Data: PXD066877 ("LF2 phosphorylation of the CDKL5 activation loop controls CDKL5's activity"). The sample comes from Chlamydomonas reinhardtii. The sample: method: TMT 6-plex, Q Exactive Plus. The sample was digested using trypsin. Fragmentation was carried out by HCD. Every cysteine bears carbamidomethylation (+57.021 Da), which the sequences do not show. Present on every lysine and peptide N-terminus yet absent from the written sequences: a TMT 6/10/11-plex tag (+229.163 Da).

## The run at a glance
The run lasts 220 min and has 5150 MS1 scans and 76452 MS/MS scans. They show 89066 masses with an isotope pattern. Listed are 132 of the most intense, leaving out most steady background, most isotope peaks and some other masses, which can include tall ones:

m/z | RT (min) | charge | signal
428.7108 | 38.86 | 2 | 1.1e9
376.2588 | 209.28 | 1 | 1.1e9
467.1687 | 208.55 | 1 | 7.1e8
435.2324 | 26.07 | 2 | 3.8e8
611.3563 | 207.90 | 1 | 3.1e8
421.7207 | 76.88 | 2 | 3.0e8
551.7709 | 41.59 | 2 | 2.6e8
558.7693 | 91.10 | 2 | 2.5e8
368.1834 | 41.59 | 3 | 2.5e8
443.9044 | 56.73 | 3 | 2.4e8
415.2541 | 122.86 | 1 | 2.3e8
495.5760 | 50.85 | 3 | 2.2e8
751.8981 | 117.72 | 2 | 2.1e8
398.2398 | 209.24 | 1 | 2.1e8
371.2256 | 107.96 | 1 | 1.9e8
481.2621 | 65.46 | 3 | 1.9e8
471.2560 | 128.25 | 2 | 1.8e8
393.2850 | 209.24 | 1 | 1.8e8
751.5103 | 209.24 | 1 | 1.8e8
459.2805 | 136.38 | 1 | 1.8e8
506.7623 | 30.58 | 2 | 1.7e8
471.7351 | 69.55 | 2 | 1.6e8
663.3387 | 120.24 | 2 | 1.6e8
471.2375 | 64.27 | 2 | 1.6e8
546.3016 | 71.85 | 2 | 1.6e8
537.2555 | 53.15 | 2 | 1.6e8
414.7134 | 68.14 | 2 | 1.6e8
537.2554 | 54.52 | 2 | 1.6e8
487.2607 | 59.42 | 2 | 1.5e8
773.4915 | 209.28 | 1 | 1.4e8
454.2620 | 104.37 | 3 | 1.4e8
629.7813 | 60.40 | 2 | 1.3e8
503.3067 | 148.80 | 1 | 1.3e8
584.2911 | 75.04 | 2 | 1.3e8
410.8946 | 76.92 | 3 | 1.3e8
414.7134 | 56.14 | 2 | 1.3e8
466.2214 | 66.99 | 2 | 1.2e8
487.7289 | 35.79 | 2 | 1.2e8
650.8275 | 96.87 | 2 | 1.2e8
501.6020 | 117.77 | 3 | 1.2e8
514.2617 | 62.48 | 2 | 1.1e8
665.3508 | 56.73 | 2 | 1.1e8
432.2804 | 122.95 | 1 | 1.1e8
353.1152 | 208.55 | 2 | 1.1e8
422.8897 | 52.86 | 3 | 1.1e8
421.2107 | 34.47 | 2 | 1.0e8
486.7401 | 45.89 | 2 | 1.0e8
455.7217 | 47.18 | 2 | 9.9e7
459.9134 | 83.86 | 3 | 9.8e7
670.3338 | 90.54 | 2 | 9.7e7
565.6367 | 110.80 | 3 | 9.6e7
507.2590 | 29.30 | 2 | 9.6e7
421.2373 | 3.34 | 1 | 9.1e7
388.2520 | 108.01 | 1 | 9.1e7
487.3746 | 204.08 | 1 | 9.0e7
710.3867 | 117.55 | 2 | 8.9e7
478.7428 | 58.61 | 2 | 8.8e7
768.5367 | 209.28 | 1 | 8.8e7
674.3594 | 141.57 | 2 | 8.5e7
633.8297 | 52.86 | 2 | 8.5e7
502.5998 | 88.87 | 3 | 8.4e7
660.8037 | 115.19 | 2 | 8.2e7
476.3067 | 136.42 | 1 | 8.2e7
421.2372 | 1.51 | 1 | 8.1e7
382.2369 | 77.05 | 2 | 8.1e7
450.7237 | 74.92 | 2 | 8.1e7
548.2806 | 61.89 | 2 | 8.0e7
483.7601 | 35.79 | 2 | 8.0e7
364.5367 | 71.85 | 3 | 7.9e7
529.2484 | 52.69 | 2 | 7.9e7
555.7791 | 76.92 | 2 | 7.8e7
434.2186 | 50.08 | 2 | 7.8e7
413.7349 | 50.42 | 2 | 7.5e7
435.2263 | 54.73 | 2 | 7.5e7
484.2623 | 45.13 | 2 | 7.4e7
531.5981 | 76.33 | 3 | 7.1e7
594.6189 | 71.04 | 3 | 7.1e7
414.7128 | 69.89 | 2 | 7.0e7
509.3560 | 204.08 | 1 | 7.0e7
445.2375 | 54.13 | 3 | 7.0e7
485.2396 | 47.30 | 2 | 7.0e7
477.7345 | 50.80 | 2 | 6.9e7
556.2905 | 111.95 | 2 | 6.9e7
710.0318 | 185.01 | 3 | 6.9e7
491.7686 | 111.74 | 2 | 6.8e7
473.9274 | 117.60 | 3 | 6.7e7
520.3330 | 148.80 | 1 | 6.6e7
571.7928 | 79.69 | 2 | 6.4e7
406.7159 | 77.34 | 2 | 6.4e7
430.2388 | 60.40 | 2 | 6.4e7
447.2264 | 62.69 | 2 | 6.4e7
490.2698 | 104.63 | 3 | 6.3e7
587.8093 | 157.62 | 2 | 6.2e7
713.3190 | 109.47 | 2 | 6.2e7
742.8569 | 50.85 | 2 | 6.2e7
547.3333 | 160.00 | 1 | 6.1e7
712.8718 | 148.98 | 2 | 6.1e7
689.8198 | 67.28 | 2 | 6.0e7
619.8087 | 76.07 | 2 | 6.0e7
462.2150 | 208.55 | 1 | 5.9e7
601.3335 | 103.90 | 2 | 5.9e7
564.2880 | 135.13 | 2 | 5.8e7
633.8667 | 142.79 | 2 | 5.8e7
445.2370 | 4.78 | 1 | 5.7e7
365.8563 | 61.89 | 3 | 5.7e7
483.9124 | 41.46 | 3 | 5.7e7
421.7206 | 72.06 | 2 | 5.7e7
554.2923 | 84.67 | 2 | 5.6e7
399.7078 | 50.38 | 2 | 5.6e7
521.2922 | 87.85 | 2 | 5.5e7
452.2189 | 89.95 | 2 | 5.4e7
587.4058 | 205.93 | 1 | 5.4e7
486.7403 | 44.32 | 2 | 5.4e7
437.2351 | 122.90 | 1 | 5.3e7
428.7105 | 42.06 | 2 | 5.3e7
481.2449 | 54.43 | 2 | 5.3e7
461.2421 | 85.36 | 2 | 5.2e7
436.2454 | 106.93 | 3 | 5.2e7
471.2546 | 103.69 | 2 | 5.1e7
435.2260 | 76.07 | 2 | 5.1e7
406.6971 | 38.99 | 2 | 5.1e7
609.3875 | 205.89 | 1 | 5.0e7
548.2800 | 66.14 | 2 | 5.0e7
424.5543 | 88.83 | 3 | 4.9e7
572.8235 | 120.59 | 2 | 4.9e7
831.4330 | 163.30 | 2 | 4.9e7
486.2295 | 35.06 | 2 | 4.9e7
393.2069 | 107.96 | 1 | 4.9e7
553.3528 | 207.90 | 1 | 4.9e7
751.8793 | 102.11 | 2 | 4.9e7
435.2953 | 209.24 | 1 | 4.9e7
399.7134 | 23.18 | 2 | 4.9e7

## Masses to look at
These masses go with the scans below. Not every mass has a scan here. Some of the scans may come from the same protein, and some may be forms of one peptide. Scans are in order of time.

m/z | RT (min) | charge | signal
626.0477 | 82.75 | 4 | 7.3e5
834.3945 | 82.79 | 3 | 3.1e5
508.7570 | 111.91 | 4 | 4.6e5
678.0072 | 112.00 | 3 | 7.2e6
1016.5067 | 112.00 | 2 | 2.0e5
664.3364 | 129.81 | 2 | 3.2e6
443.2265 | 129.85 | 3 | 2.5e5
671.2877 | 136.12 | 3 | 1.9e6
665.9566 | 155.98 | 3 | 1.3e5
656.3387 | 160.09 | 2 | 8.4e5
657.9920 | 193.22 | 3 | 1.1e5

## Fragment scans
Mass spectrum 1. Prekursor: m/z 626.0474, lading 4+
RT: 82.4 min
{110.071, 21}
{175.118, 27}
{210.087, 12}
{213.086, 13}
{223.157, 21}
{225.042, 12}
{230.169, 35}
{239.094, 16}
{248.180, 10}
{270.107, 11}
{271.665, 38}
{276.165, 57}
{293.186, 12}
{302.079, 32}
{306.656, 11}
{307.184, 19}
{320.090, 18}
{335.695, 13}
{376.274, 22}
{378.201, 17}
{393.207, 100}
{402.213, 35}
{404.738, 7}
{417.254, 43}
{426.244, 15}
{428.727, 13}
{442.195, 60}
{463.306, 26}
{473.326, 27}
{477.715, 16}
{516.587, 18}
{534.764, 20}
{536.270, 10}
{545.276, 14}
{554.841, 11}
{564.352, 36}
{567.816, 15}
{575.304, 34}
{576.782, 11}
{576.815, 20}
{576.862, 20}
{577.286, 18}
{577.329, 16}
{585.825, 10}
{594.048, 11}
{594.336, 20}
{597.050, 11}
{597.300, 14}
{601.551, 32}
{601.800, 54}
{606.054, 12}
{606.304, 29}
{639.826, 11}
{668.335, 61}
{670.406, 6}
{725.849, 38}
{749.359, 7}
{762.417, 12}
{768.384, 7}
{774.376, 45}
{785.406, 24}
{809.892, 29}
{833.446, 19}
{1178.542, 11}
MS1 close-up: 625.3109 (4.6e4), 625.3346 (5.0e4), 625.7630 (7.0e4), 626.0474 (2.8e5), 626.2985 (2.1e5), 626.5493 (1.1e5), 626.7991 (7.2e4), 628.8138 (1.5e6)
Proposed peptide: RSS[+79.9663]AGDAPDGEGSGDKAETR
Confidence: likely
Alternative assignments: RS[+79.9663]SAGDAPDGEGSGDKAETR (long shot)
The doubt is over which residue is modified.
Labelled peaks (first sequence): y1 at 175.118, int(PD) at 213.086, whole tag at 230.169, int(PDG) at 270.107, b3-H3PO4^2+ at 271.665, y2 at 276.165, b4-H3PO4^2+ at 307.184, b5-H3PO4^2+ at 335.695, b6-H3PO4^2+ at 393.207, y5^2+ at 417.254, b7-H3PO4^2+ at 428.727, b6^2+ at 442.195, b7^2+ at 477.715, y13^3+ at 516.587, b9-H3PO4^2+ at 534.764, y9^2+ at 575.304, prec-H3PO4^4+ at 601.551, prec-H3PO4^4+ iso1 at 601.800, y10^2+ at 639.826, y11^2+ at 668.335, y12^2+ at 725.849, y13^2+ at 774.376, b6-H3PO4 at 785.406, y14^2+ at 809.892

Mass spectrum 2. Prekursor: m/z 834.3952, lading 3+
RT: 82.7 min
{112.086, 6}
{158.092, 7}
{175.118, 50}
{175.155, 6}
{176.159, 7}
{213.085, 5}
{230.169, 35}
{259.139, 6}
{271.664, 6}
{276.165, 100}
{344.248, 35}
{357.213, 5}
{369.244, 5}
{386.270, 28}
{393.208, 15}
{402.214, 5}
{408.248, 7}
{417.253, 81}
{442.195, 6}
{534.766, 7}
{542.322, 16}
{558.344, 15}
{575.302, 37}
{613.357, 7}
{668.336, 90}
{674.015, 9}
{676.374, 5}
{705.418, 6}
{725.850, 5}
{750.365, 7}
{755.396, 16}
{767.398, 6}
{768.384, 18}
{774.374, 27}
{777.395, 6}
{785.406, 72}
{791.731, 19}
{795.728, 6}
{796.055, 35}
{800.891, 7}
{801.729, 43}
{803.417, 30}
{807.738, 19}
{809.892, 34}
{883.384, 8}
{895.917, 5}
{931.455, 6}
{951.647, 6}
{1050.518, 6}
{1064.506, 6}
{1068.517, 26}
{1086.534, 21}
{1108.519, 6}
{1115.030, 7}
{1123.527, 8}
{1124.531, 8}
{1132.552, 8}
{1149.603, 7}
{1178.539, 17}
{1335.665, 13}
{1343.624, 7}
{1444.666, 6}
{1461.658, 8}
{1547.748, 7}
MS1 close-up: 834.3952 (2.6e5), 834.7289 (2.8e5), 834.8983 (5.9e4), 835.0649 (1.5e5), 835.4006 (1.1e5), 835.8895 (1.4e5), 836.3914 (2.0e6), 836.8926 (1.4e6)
Proposed peptide: RSS[+79.9663]AGDAPDGEGSGDKAETR
Confidence: toss-up
Alternative assignments: RS[+79.9663]SAGDAPDGEGSGDKAETR (toss-up)
The doubt is over which residue is modified.
Labelled peaks (first sequence): immonium R-NH3 at 112.086, y1-NH3 at 158.092, y1 at 175.118, int(PD) at 213.085, whole tag at 230.169, y2-NH3 at 259.139, b3-H3PO4^2+ at 271.664, y2 at 276.165, b1 at 386.270, b6-H3PO4^2+ at 393.208, y5-H2O^2+ at 408.248, y5^2+ at 417.253, b6^2+ at 442.195, b9-H3PO4^2+ at 534.766, b3-H3PO4 at 542.322, int(KAE) at 558.344, y9^2+ at 575.302, b4-H3PO4 at 613.357, y11^2+ at 668.336, y12^2+ at 725.850, y13^2+ at 774.374, b6-H3PO4 at 785.406, y14-H2O^2+ at 800.891, prec-H3PO4^3+ at 801.729, y14^2+ at 809.892, b6 at 883.384, y16^2+ at 895.917, b18-H3PO4^2+ at 1064.506, b9-H3PO4 at 1068.517, b19-H3PO4^2+ at 1115.030, y9 at 1149.603, y11 at 1335.665, y13 at 1547.748

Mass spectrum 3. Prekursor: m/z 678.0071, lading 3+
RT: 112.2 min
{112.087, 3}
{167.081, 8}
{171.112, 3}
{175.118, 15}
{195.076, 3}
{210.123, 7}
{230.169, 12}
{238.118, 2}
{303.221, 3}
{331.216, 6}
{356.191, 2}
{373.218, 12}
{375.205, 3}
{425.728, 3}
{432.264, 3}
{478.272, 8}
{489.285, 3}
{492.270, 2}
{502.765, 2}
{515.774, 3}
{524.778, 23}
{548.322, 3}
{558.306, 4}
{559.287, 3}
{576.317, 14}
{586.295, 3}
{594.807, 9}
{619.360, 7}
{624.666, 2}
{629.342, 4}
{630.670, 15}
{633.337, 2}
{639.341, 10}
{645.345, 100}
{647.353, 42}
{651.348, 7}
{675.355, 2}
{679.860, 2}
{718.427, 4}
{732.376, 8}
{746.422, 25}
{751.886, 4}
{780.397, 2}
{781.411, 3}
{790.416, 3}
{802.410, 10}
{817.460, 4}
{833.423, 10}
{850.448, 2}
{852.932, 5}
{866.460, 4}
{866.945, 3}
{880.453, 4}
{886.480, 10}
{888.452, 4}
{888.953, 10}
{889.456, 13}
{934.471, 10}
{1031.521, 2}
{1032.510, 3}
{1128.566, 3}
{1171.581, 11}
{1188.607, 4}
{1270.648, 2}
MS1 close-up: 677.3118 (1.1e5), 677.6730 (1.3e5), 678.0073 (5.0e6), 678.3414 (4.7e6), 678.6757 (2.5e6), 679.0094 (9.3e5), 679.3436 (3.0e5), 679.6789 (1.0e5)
Proposed peptide: TTGSAVAS[+79.9663]PTTGYRPTR
Confidence: near certain
Labelled peaks: immonium R-NH3 at 112.087, int(AV) at 171.112, y1 at 175.118, whole tag at 230.169, a1 at 303.221, b1 at 331.216, y3-NH3 at 356.191, y3 at 373.218, y6^2+ at 375.205, y7^2+ at 425.728, b2 at 432.264, b3 at 489.285, y9-H2O^2+ at 515.774, y9^2+ at 524.778, a4 at 548.322, b4-H2O at 558.306, y10-H3PO4^2+ at 559.287, b4 at 576.317, y11-H3PO4^2+ at 594.807, a5 at 619.360, b5-H2O at 629.342, prec-H3PO4^3+ at 645.345, b5 at 647.353, y5-NH3 at 675.355, y13-H3PO4^2+ at 679.860, a6 at 718.427, y6-NH3 at 732.376, b6 at 746.422, y15-H3PO4^2+ at 751.886, b14-H3PO4^2+ at 781.411, y16-H3PO4^2+ at 802.410, b7 at 817.460, y7-NH3 at 833.423, y7 at 850.448, b16-H3PO4^2+ at 880.453, b8-H3PO4 at 886.480, y8-NH3 at 934.471, y9-NH3 at 1031.521, y11-H3PO4 at 1188.607

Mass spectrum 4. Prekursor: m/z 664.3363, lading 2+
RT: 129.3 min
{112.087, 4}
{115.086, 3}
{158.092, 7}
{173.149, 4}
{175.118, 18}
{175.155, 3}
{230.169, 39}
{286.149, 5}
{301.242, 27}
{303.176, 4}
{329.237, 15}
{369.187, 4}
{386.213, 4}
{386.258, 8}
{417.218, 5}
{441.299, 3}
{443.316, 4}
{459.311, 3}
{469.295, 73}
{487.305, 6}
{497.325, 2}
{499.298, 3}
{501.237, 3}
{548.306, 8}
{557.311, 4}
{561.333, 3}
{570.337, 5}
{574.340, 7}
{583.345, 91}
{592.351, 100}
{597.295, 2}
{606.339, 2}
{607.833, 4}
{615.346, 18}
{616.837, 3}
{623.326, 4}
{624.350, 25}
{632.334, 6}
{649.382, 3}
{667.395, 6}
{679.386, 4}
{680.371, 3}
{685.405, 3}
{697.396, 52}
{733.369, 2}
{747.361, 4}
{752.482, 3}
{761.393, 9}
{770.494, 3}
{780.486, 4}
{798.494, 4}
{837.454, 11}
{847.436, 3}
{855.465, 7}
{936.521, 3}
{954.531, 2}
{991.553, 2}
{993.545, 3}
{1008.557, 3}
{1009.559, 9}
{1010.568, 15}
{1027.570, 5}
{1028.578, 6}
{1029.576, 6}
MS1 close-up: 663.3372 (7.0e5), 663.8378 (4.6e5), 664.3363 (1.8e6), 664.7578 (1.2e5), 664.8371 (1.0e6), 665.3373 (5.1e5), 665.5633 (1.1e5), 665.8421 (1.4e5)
Proposed peptide: VGT[+79.9663]PTLM[+15.9949]GAR
Confidence: near certain
Labelled peaks: immonium R-NH3 at 112.087, y1-NH3 at 158.092, y1 at 175.118, whole tag at 230.169, y3-NH3 at 286.149, a1 at 301.242, y3 at 303.176, b1 at 329.237, y4-CH4SO at 386.213, b2 at 386.258, b3-H3PO4 at 469.295, y5-CH4SO at 499.298, prec-H3PO4^2+ at 615.346, prec-CH4SO^2+ at 632.334, b5-H3PO4 at 667.395, y7-CH4SO at 697.396, b5-H2O at 747.361, y7 at 761.393

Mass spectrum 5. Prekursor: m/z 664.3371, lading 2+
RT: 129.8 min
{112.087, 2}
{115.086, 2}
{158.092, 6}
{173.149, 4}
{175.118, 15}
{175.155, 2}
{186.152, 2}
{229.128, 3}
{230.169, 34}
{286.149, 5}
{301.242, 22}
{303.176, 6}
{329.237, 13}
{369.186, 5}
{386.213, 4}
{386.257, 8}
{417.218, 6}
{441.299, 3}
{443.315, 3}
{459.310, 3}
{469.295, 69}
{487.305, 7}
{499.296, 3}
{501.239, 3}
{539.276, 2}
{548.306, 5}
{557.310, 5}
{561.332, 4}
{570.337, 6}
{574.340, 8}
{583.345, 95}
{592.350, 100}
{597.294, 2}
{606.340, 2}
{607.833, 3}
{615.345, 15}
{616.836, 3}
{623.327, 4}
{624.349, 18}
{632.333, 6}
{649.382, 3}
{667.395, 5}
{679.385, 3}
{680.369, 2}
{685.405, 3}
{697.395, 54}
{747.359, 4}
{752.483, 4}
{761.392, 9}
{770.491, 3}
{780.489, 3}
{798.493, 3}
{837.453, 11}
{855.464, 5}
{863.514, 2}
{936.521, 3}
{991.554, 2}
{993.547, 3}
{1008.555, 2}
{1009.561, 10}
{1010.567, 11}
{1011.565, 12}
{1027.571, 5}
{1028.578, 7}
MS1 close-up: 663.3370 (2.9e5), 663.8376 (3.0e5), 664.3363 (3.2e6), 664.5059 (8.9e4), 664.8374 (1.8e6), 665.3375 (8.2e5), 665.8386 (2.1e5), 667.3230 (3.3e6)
The same precursor as scan 4. Recurring here: that scan's b1, b2, y1, y3 and y7.
Proposed peptide: VGT[+79.9663]PTLM[+15.9949]GAR
Confidence: near certain
Labelled peaks: immonium R-NH3 at 112.087, y1-NH3 at 158.092, y1 at 175.118, y2-NH3 at 229.128, whole tag at 230.169, y3-NH3 at 286.149, a1 at 301.242, y3 at 303.176, b1 at 329.237, y4-CH4SO at 386.213, b2 at 386.257, b3-H3PO4 at 469.295, y5-CH4SO at 499.296, a3 at 539.276, prec-H3PO4^2+ at 615.345, prec-CH4SO^2+ at 632.333, b5-H3PO4 at 667.395, y7-CH4SO at 697.395, b5-H2O at 747.359, y7 at 761.392

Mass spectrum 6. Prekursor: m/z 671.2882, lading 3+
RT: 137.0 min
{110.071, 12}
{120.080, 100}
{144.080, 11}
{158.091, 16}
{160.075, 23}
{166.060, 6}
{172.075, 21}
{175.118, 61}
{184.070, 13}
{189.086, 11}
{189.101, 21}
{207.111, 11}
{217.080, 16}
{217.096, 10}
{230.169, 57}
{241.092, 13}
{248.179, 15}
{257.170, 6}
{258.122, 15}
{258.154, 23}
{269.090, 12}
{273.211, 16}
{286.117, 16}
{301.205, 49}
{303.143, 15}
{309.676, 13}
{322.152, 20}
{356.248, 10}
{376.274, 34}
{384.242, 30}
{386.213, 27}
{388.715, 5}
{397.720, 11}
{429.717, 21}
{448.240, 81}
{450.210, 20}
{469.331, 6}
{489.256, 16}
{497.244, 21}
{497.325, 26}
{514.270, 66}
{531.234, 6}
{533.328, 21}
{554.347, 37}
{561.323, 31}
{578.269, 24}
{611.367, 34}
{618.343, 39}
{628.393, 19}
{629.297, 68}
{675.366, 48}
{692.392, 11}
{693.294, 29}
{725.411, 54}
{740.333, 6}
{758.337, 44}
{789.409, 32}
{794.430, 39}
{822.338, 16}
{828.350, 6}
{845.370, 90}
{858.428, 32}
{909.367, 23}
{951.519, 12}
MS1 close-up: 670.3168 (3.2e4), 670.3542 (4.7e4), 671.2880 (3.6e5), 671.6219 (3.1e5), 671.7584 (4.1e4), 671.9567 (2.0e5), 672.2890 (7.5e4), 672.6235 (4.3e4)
Proposed peptide: AM[+15.9949]LGGNS[+79.9663]FSEDQQM[+15.9949]R
Confidence: near certain
Labelled peaks: immonium F at 120.080, y1-NH3 at 158.091, y1 at 175.118, y3-NH3^2+ at 217.096, whole tag at 230.169, y2-CH4SO at 258.154, a1 at 273.211, b1 at 301.205, y2 at 322.152, b2-CH4SO at 384.242, y3-CH4SO at 386.213, b2 at 448.240, y3 at 450.210, b3-CH4SO at 497.325, y4-CH4SO at 514.270, a3 at 533.328, b4-CH4SO at 554.347, b3 at 561.323, y4 at 578.269, b5-CH4SO at 611.367, b4 at 618.343, y5-CH4SO at 629.297, b5 at 675.366, y5 at 693.294, b6-CH4SO at 725.411, y6-CH4SO at 758.337, b6 at 789.409, y6 at 822.338, y7-CH4SO at 845.370, b7-H3PO4 at 858.428, y7 at 909.367

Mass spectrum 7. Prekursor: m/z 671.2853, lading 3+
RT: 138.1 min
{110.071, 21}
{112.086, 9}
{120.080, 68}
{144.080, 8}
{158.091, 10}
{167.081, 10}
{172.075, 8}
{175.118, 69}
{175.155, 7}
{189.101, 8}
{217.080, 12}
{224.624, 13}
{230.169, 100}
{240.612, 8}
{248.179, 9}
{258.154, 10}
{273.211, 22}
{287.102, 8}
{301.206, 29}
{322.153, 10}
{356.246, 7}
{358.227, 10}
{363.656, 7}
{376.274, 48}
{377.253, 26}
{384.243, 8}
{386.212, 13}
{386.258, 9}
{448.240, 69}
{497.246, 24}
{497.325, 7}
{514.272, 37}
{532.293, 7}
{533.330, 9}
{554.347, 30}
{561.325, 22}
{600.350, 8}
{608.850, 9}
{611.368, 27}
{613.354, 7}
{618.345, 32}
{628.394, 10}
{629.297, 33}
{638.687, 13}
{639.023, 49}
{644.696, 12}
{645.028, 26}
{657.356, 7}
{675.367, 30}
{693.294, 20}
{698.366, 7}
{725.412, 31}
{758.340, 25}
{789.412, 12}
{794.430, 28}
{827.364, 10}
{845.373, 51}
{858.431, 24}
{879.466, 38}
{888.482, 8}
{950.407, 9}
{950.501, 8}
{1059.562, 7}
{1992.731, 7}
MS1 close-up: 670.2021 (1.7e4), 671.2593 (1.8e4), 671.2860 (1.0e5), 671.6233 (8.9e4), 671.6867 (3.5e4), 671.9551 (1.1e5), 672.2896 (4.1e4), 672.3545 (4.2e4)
Same precursor as scan 6. Shared peaks include scan 6's b2, b3, b4, b5, b6, y1, y2 and y5.
Proposed peptide: AM[+15.9949]LGGNS[+79.9663]FSEDQQM[+15.9949]R
Confidence: toss-up
Alternative assignments: AM[+15.9949]LGGNSFS[+79.9663]EDQQM[+15.9949]R (toss-up)
The doubt is over which residue is modified.
Labelled peaks (first sequence): immonium R-NH3 at 112.086, immonium F at 120.080, y1-NH3 at 158.091, y1 at 175.118, whole tag at 230.169, y2-CH4SO at 258.154, a1 at 273.211, b1 at 301.206, y2 at 322.153, b2-CH4SO at 384.243, y3-CH4SO at 386.212, b2 at 448.240, b3-CH4SO at 497.325, y4-CH4SO at 514.272, a3 at 533.330, b4-CH4SO at 554.347, b3 at 561.325, b5-CH4SO at 611.368, b4 at 618.345, y5-CH4SO at 629.297, b5-H2O at 657.356, b5 at 675.367, y5 at 693.294, b6-CH4SO at 725.412, y6-CH4SO at 758.340, b6 at 789.412, y7-CH4SO at 845.373, b7-H3PO4 at 858.431

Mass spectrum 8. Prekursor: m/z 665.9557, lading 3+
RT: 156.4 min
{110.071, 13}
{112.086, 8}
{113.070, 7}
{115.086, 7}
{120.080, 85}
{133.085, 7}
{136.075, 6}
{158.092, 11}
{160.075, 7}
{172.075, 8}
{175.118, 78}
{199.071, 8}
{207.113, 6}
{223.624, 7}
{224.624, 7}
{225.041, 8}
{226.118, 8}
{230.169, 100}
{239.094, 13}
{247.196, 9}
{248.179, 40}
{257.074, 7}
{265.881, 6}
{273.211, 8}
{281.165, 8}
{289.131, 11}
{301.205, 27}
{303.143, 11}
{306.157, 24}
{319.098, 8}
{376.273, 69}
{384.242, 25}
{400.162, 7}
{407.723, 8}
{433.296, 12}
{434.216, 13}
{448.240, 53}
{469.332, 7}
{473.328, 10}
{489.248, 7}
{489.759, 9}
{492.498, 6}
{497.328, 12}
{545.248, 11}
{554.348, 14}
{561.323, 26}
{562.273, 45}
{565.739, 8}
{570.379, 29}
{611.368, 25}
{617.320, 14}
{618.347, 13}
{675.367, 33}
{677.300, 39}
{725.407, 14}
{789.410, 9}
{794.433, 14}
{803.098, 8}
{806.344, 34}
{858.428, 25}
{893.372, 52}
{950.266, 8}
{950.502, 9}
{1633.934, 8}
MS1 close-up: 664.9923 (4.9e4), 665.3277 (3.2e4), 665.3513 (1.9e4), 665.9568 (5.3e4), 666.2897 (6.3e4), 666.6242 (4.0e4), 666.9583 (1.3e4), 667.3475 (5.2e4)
Compared with scan 6, this peptide measures about 16.00 Da lighter. Recurring here: that scan's b1, b2, b3, b4, b5, b6 and y1. Moved by the same mass: that scan's y2 to 306.157, y3 to 434.216, y4 to 562.273, y5 to 677.300, y6 to 806.344.
Proposed peptide: AM[+15.9949]LGGNS[+79.9663]FSEDQQMR
Confidence: near certain
Labelled peaks: immonium R-NH3 at 112.086, immonium F at 120.080, y1-NH3 at 158.092, y1 at 175.118, whole tag at 230.169, a1 at 273.211, y2-NH3 at 289.131, b1 at 301.205, y2 at 306.157, b2-CH4SO at 384.242, y3 at 434.216, b2 at 448.240, b3-CH4SO at 497.328, y4-NH3 at 545.248, b4-CH4SO at 554.348, b3 at 561.323, y4 at 562.273, b5-CH4SO at 611.368, b4 at 618.347, b5 at 675.367, y5 at 677.300, b6-CH4SO at 725.407, b6 at 789.410, y6 at 806.344, b7-H3PO4 at 858.428, y7 at 893.372

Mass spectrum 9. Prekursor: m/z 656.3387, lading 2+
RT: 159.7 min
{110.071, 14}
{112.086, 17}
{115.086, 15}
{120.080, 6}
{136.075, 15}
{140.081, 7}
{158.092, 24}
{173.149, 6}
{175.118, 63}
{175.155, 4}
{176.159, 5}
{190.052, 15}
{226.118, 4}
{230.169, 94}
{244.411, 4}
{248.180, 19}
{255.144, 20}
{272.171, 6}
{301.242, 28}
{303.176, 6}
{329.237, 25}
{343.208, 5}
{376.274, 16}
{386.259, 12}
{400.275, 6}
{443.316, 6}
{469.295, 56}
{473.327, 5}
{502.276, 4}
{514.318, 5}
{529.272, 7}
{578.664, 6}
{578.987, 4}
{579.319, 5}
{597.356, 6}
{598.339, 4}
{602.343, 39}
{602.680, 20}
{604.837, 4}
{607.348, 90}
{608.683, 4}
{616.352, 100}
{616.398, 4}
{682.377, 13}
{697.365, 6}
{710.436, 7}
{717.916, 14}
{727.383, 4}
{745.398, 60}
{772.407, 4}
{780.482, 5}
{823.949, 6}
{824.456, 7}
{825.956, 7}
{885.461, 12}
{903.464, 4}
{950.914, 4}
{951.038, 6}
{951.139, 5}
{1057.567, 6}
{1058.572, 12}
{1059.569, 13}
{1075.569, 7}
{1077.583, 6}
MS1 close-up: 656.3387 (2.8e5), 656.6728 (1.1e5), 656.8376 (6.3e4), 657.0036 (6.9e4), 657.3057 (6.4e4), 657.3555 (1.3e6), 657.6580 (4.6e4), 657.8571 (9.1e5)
Relative to scan 4, this peptide measures about 16.00 Da lighter. Recurring here: scan 4's b1, b2, y1 and y3. Shifted by that mass: that scan's y7 to 745.398.
Proposed peptide: VGT[+79.9663]PTLMGAR
Confidence: near certain
Labelled peaks: immonium R-NH3 at 112.086, y1-NH3 at 158.092, y1 at 175.118, whole tag at 230.169, a1 at 301.242, y3 at 303.176, b1 at 329.237, b2 at 386.259, b3-H3PO4 at 469.295, prec-H3PO4^2+ at 607.348, y7-H2O at 727.383, y7 at 745.398, b6-H3PO4 at 780.482, y9-H3PO4 at 885.461

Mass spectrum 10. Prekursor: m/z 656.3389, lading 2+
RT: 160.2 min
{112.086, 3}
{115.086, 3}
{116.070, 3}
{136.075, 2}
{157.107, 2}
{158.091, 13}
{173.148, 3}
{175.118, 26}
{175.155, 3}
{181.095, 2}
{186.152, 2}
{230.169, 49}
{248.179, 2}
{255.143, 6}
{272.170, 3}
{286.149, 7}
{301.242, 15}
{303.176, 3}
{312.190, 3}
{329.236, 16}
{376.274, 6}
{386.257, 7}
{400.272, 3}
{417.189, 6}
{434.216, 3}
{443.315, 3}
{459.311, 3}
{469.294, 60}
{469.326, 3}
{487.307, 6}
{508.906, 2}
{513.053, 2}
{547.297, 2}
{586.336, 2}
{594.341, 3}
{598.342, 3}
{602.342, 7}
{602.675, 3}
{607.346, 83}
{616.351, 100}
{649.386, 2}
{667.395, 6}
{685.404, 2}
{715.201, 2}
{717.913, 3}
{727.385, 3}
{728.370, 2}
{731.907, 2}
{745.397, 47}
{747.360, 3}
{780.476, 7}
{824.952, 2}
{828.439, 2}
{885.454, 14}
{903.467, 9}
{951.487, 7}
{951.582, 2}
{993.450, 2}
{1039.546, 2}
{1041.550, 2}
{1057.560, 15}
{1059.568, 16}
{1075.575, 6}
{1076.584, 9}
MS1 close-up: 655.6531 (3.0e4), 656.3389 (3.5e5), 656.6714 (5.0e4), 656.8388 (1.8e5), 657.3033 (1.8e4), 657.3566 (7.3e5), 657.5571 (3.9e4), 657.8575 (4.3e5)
Same precursor as scan 9. Shared peaks include scan 9's b1, b2, y1, y3 and y7.
Proposed peptide: VGT[+79.9663]PTLMGAR
Confidence: near certain
Labelled peaks: immonium R-NH3 at 112.086, y1-H2O at 157.107, y1-NH3 at 158.091, y1 at 175.118, whole tag at 230.169, y3-NH3 at 286.149, a1 at 301.242, y3 at 303.176, int(PTL) at 312.190, b1 at 329.236, b2 at 386.257, y4-NH3 at 417.189, y4 at 434.216, b3-H3PO4 at 469.294, y5 at 547.297, prec-H3PO4^2+ at 607.346, b5-H3PO4 at 667.395, y7-H2O at 727.385, y7-NH3 at 728.370, y7 at 745.397, b5-H2O at 747.360, b6-H3PO4 at 780.476, y8-H3PO4 at 828.439, y9-H3PO4 at 885.454

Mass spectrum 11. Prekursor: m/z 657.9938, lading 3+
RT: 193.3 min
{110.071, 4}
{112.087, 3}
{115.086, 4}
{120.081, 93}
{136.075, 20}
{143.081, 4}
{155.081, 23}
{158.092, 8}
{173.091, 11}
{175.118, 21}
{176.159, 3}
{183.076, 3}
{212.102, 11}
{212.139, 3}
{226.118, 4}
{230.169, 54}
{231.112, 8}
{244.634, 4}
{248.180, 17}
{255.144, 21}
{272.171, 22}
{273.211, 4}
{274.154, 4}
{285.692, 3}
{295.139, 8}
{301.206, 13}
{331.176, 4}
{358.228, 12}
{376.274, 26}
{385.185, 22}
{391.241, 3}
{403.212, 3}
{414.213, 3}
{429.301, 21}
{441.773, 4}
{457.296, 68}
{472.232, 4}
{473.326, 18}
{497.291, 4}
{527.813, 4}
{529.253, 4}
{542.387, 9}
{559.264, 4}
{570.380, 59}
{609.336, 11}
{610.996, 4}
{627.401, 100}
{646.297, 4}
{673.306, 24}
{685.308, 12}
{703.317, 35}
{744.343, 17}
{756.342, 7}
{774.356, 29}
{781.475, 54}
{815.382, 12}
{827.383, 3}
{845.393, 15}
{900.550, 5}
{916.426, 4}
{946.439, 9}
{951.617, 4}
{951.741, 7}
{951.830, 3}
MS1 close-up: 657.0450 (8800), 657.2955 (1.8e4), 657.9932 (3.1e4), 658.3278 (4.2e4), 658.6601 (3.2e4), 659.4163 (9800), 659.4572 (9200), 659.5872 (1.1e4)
Proposed peptide: AGVLGPGFTAAGSSS[+79.9663]MPR
Confidence: likely
Alternative assignments: AGVLGPGFTAAGSS[+79.9663]SMPR (long shot); AGVLGPGFTAAGS[+79.9663]SSMPR (long shot)
The doubt is over which residue is modified.
Labelled peaks (first sequence): immonium R-NH3 at 112.087, int(AA-CO) at 115.086, immonium F at 120.081, int(AA) at 143.081, int(GP) at 155.081, y1-NH3 at 158.092, int(TA) at 173.091, y1 at 175.118, int(GPG) at 212.102, whole tag at 230.169, y2-NH3 at 255.144, y2 at 272.171, a1 at 273.211, b1 at 301.206, b2 at 358.228, y3 at 403.212, a3 at 429.301, b3 at 457.296, y4-H3PO4 at 472.232, a4 at 542.387, y5-H3PO4 at 559.264, b4 at 570.380, b5 at 627.401, y6-H3PO4 at 646.297, y7-H3PO4 at 703.317, y8-H3PO4 at 774.356, b7 at 781.475, y9-H3PO4 at 845.393, y10-H3PO4 at 946.439

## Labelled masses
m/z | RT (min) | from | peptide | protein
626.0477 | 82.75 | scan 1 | RSS[+79.9663]AGDAPDGEGSGDKAETR (site uncertain) | 1,3-beta-glucan synthase (A0A2K3CZX6)
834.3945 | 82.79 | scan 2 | RSS[+79.9663]AGDAPDGEGSGDKAETR (site uncertain) | 1,3-beta-glucan synthase (A0A2K3CZX6)
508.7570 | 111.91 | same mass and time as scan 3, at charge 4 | TTGSAVAS[+79.9663]PTTGYRPTR | 1,3-beta-glucan synthase (A0A2K3CZX6)
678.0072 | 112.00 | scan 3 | TTGSAVAS[+79.9663]PTTGYRPTR | 1,3-beta-glucan synthase (A0A2K3CZX6)
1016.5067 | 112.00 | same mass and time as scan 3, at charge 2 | TTGSAVAS[+79.9663]PTTGYRPTR | 1,3-beta-glucan synthase (A0A2K3CZX6)
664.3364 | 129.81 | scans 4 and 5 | VGT[+79.9663]PTLM[+15.9949]GAR | 1,3-beta-glucan synthase (A0A2K3CZX6)
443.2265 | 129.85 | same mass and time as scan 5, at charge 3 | VGT[+79.9663]PTLM[+15.9949]GAR | 1,3-beta-glucan synthase (A0A2K3CZX6)
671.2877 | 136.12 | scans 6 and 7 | AM[+15.9949]LGGNS[+79.9663]FSEDQQM[+15.9949]R | 1,3-beta-glucan synthase (A0A2K3CZX6)
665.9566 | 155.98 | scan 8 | AM[+15.9949]LGGNS[+79.9663]FSEDQQMR | 1,3-beta-glucan synthase (A0A2K3CZX6)
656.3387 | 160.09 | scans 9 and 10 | VGT[+79.9663]PTLMGAR | 1,3-beta-glucan synthase (A0A2K3CZX6)
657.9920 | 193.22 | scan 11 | AGVLGPGFTAAGSSS[+79.9663]MPR (site uncertain) | 1,3-beta-glucan synthase (A0A2K3CZX6)

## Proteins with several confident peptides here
- Scans 1, 2, 3, 4, 5, 6, 7, 8, 9, 10 and 11: 5 peptides of 1,3-beta-glucan synthase (CHLRE_13g574900v5, A0A2K3CZX6). These scans cover residues 30-44, 1249-1268, 1348-1375 and 1467-1483 of its 3592 residues.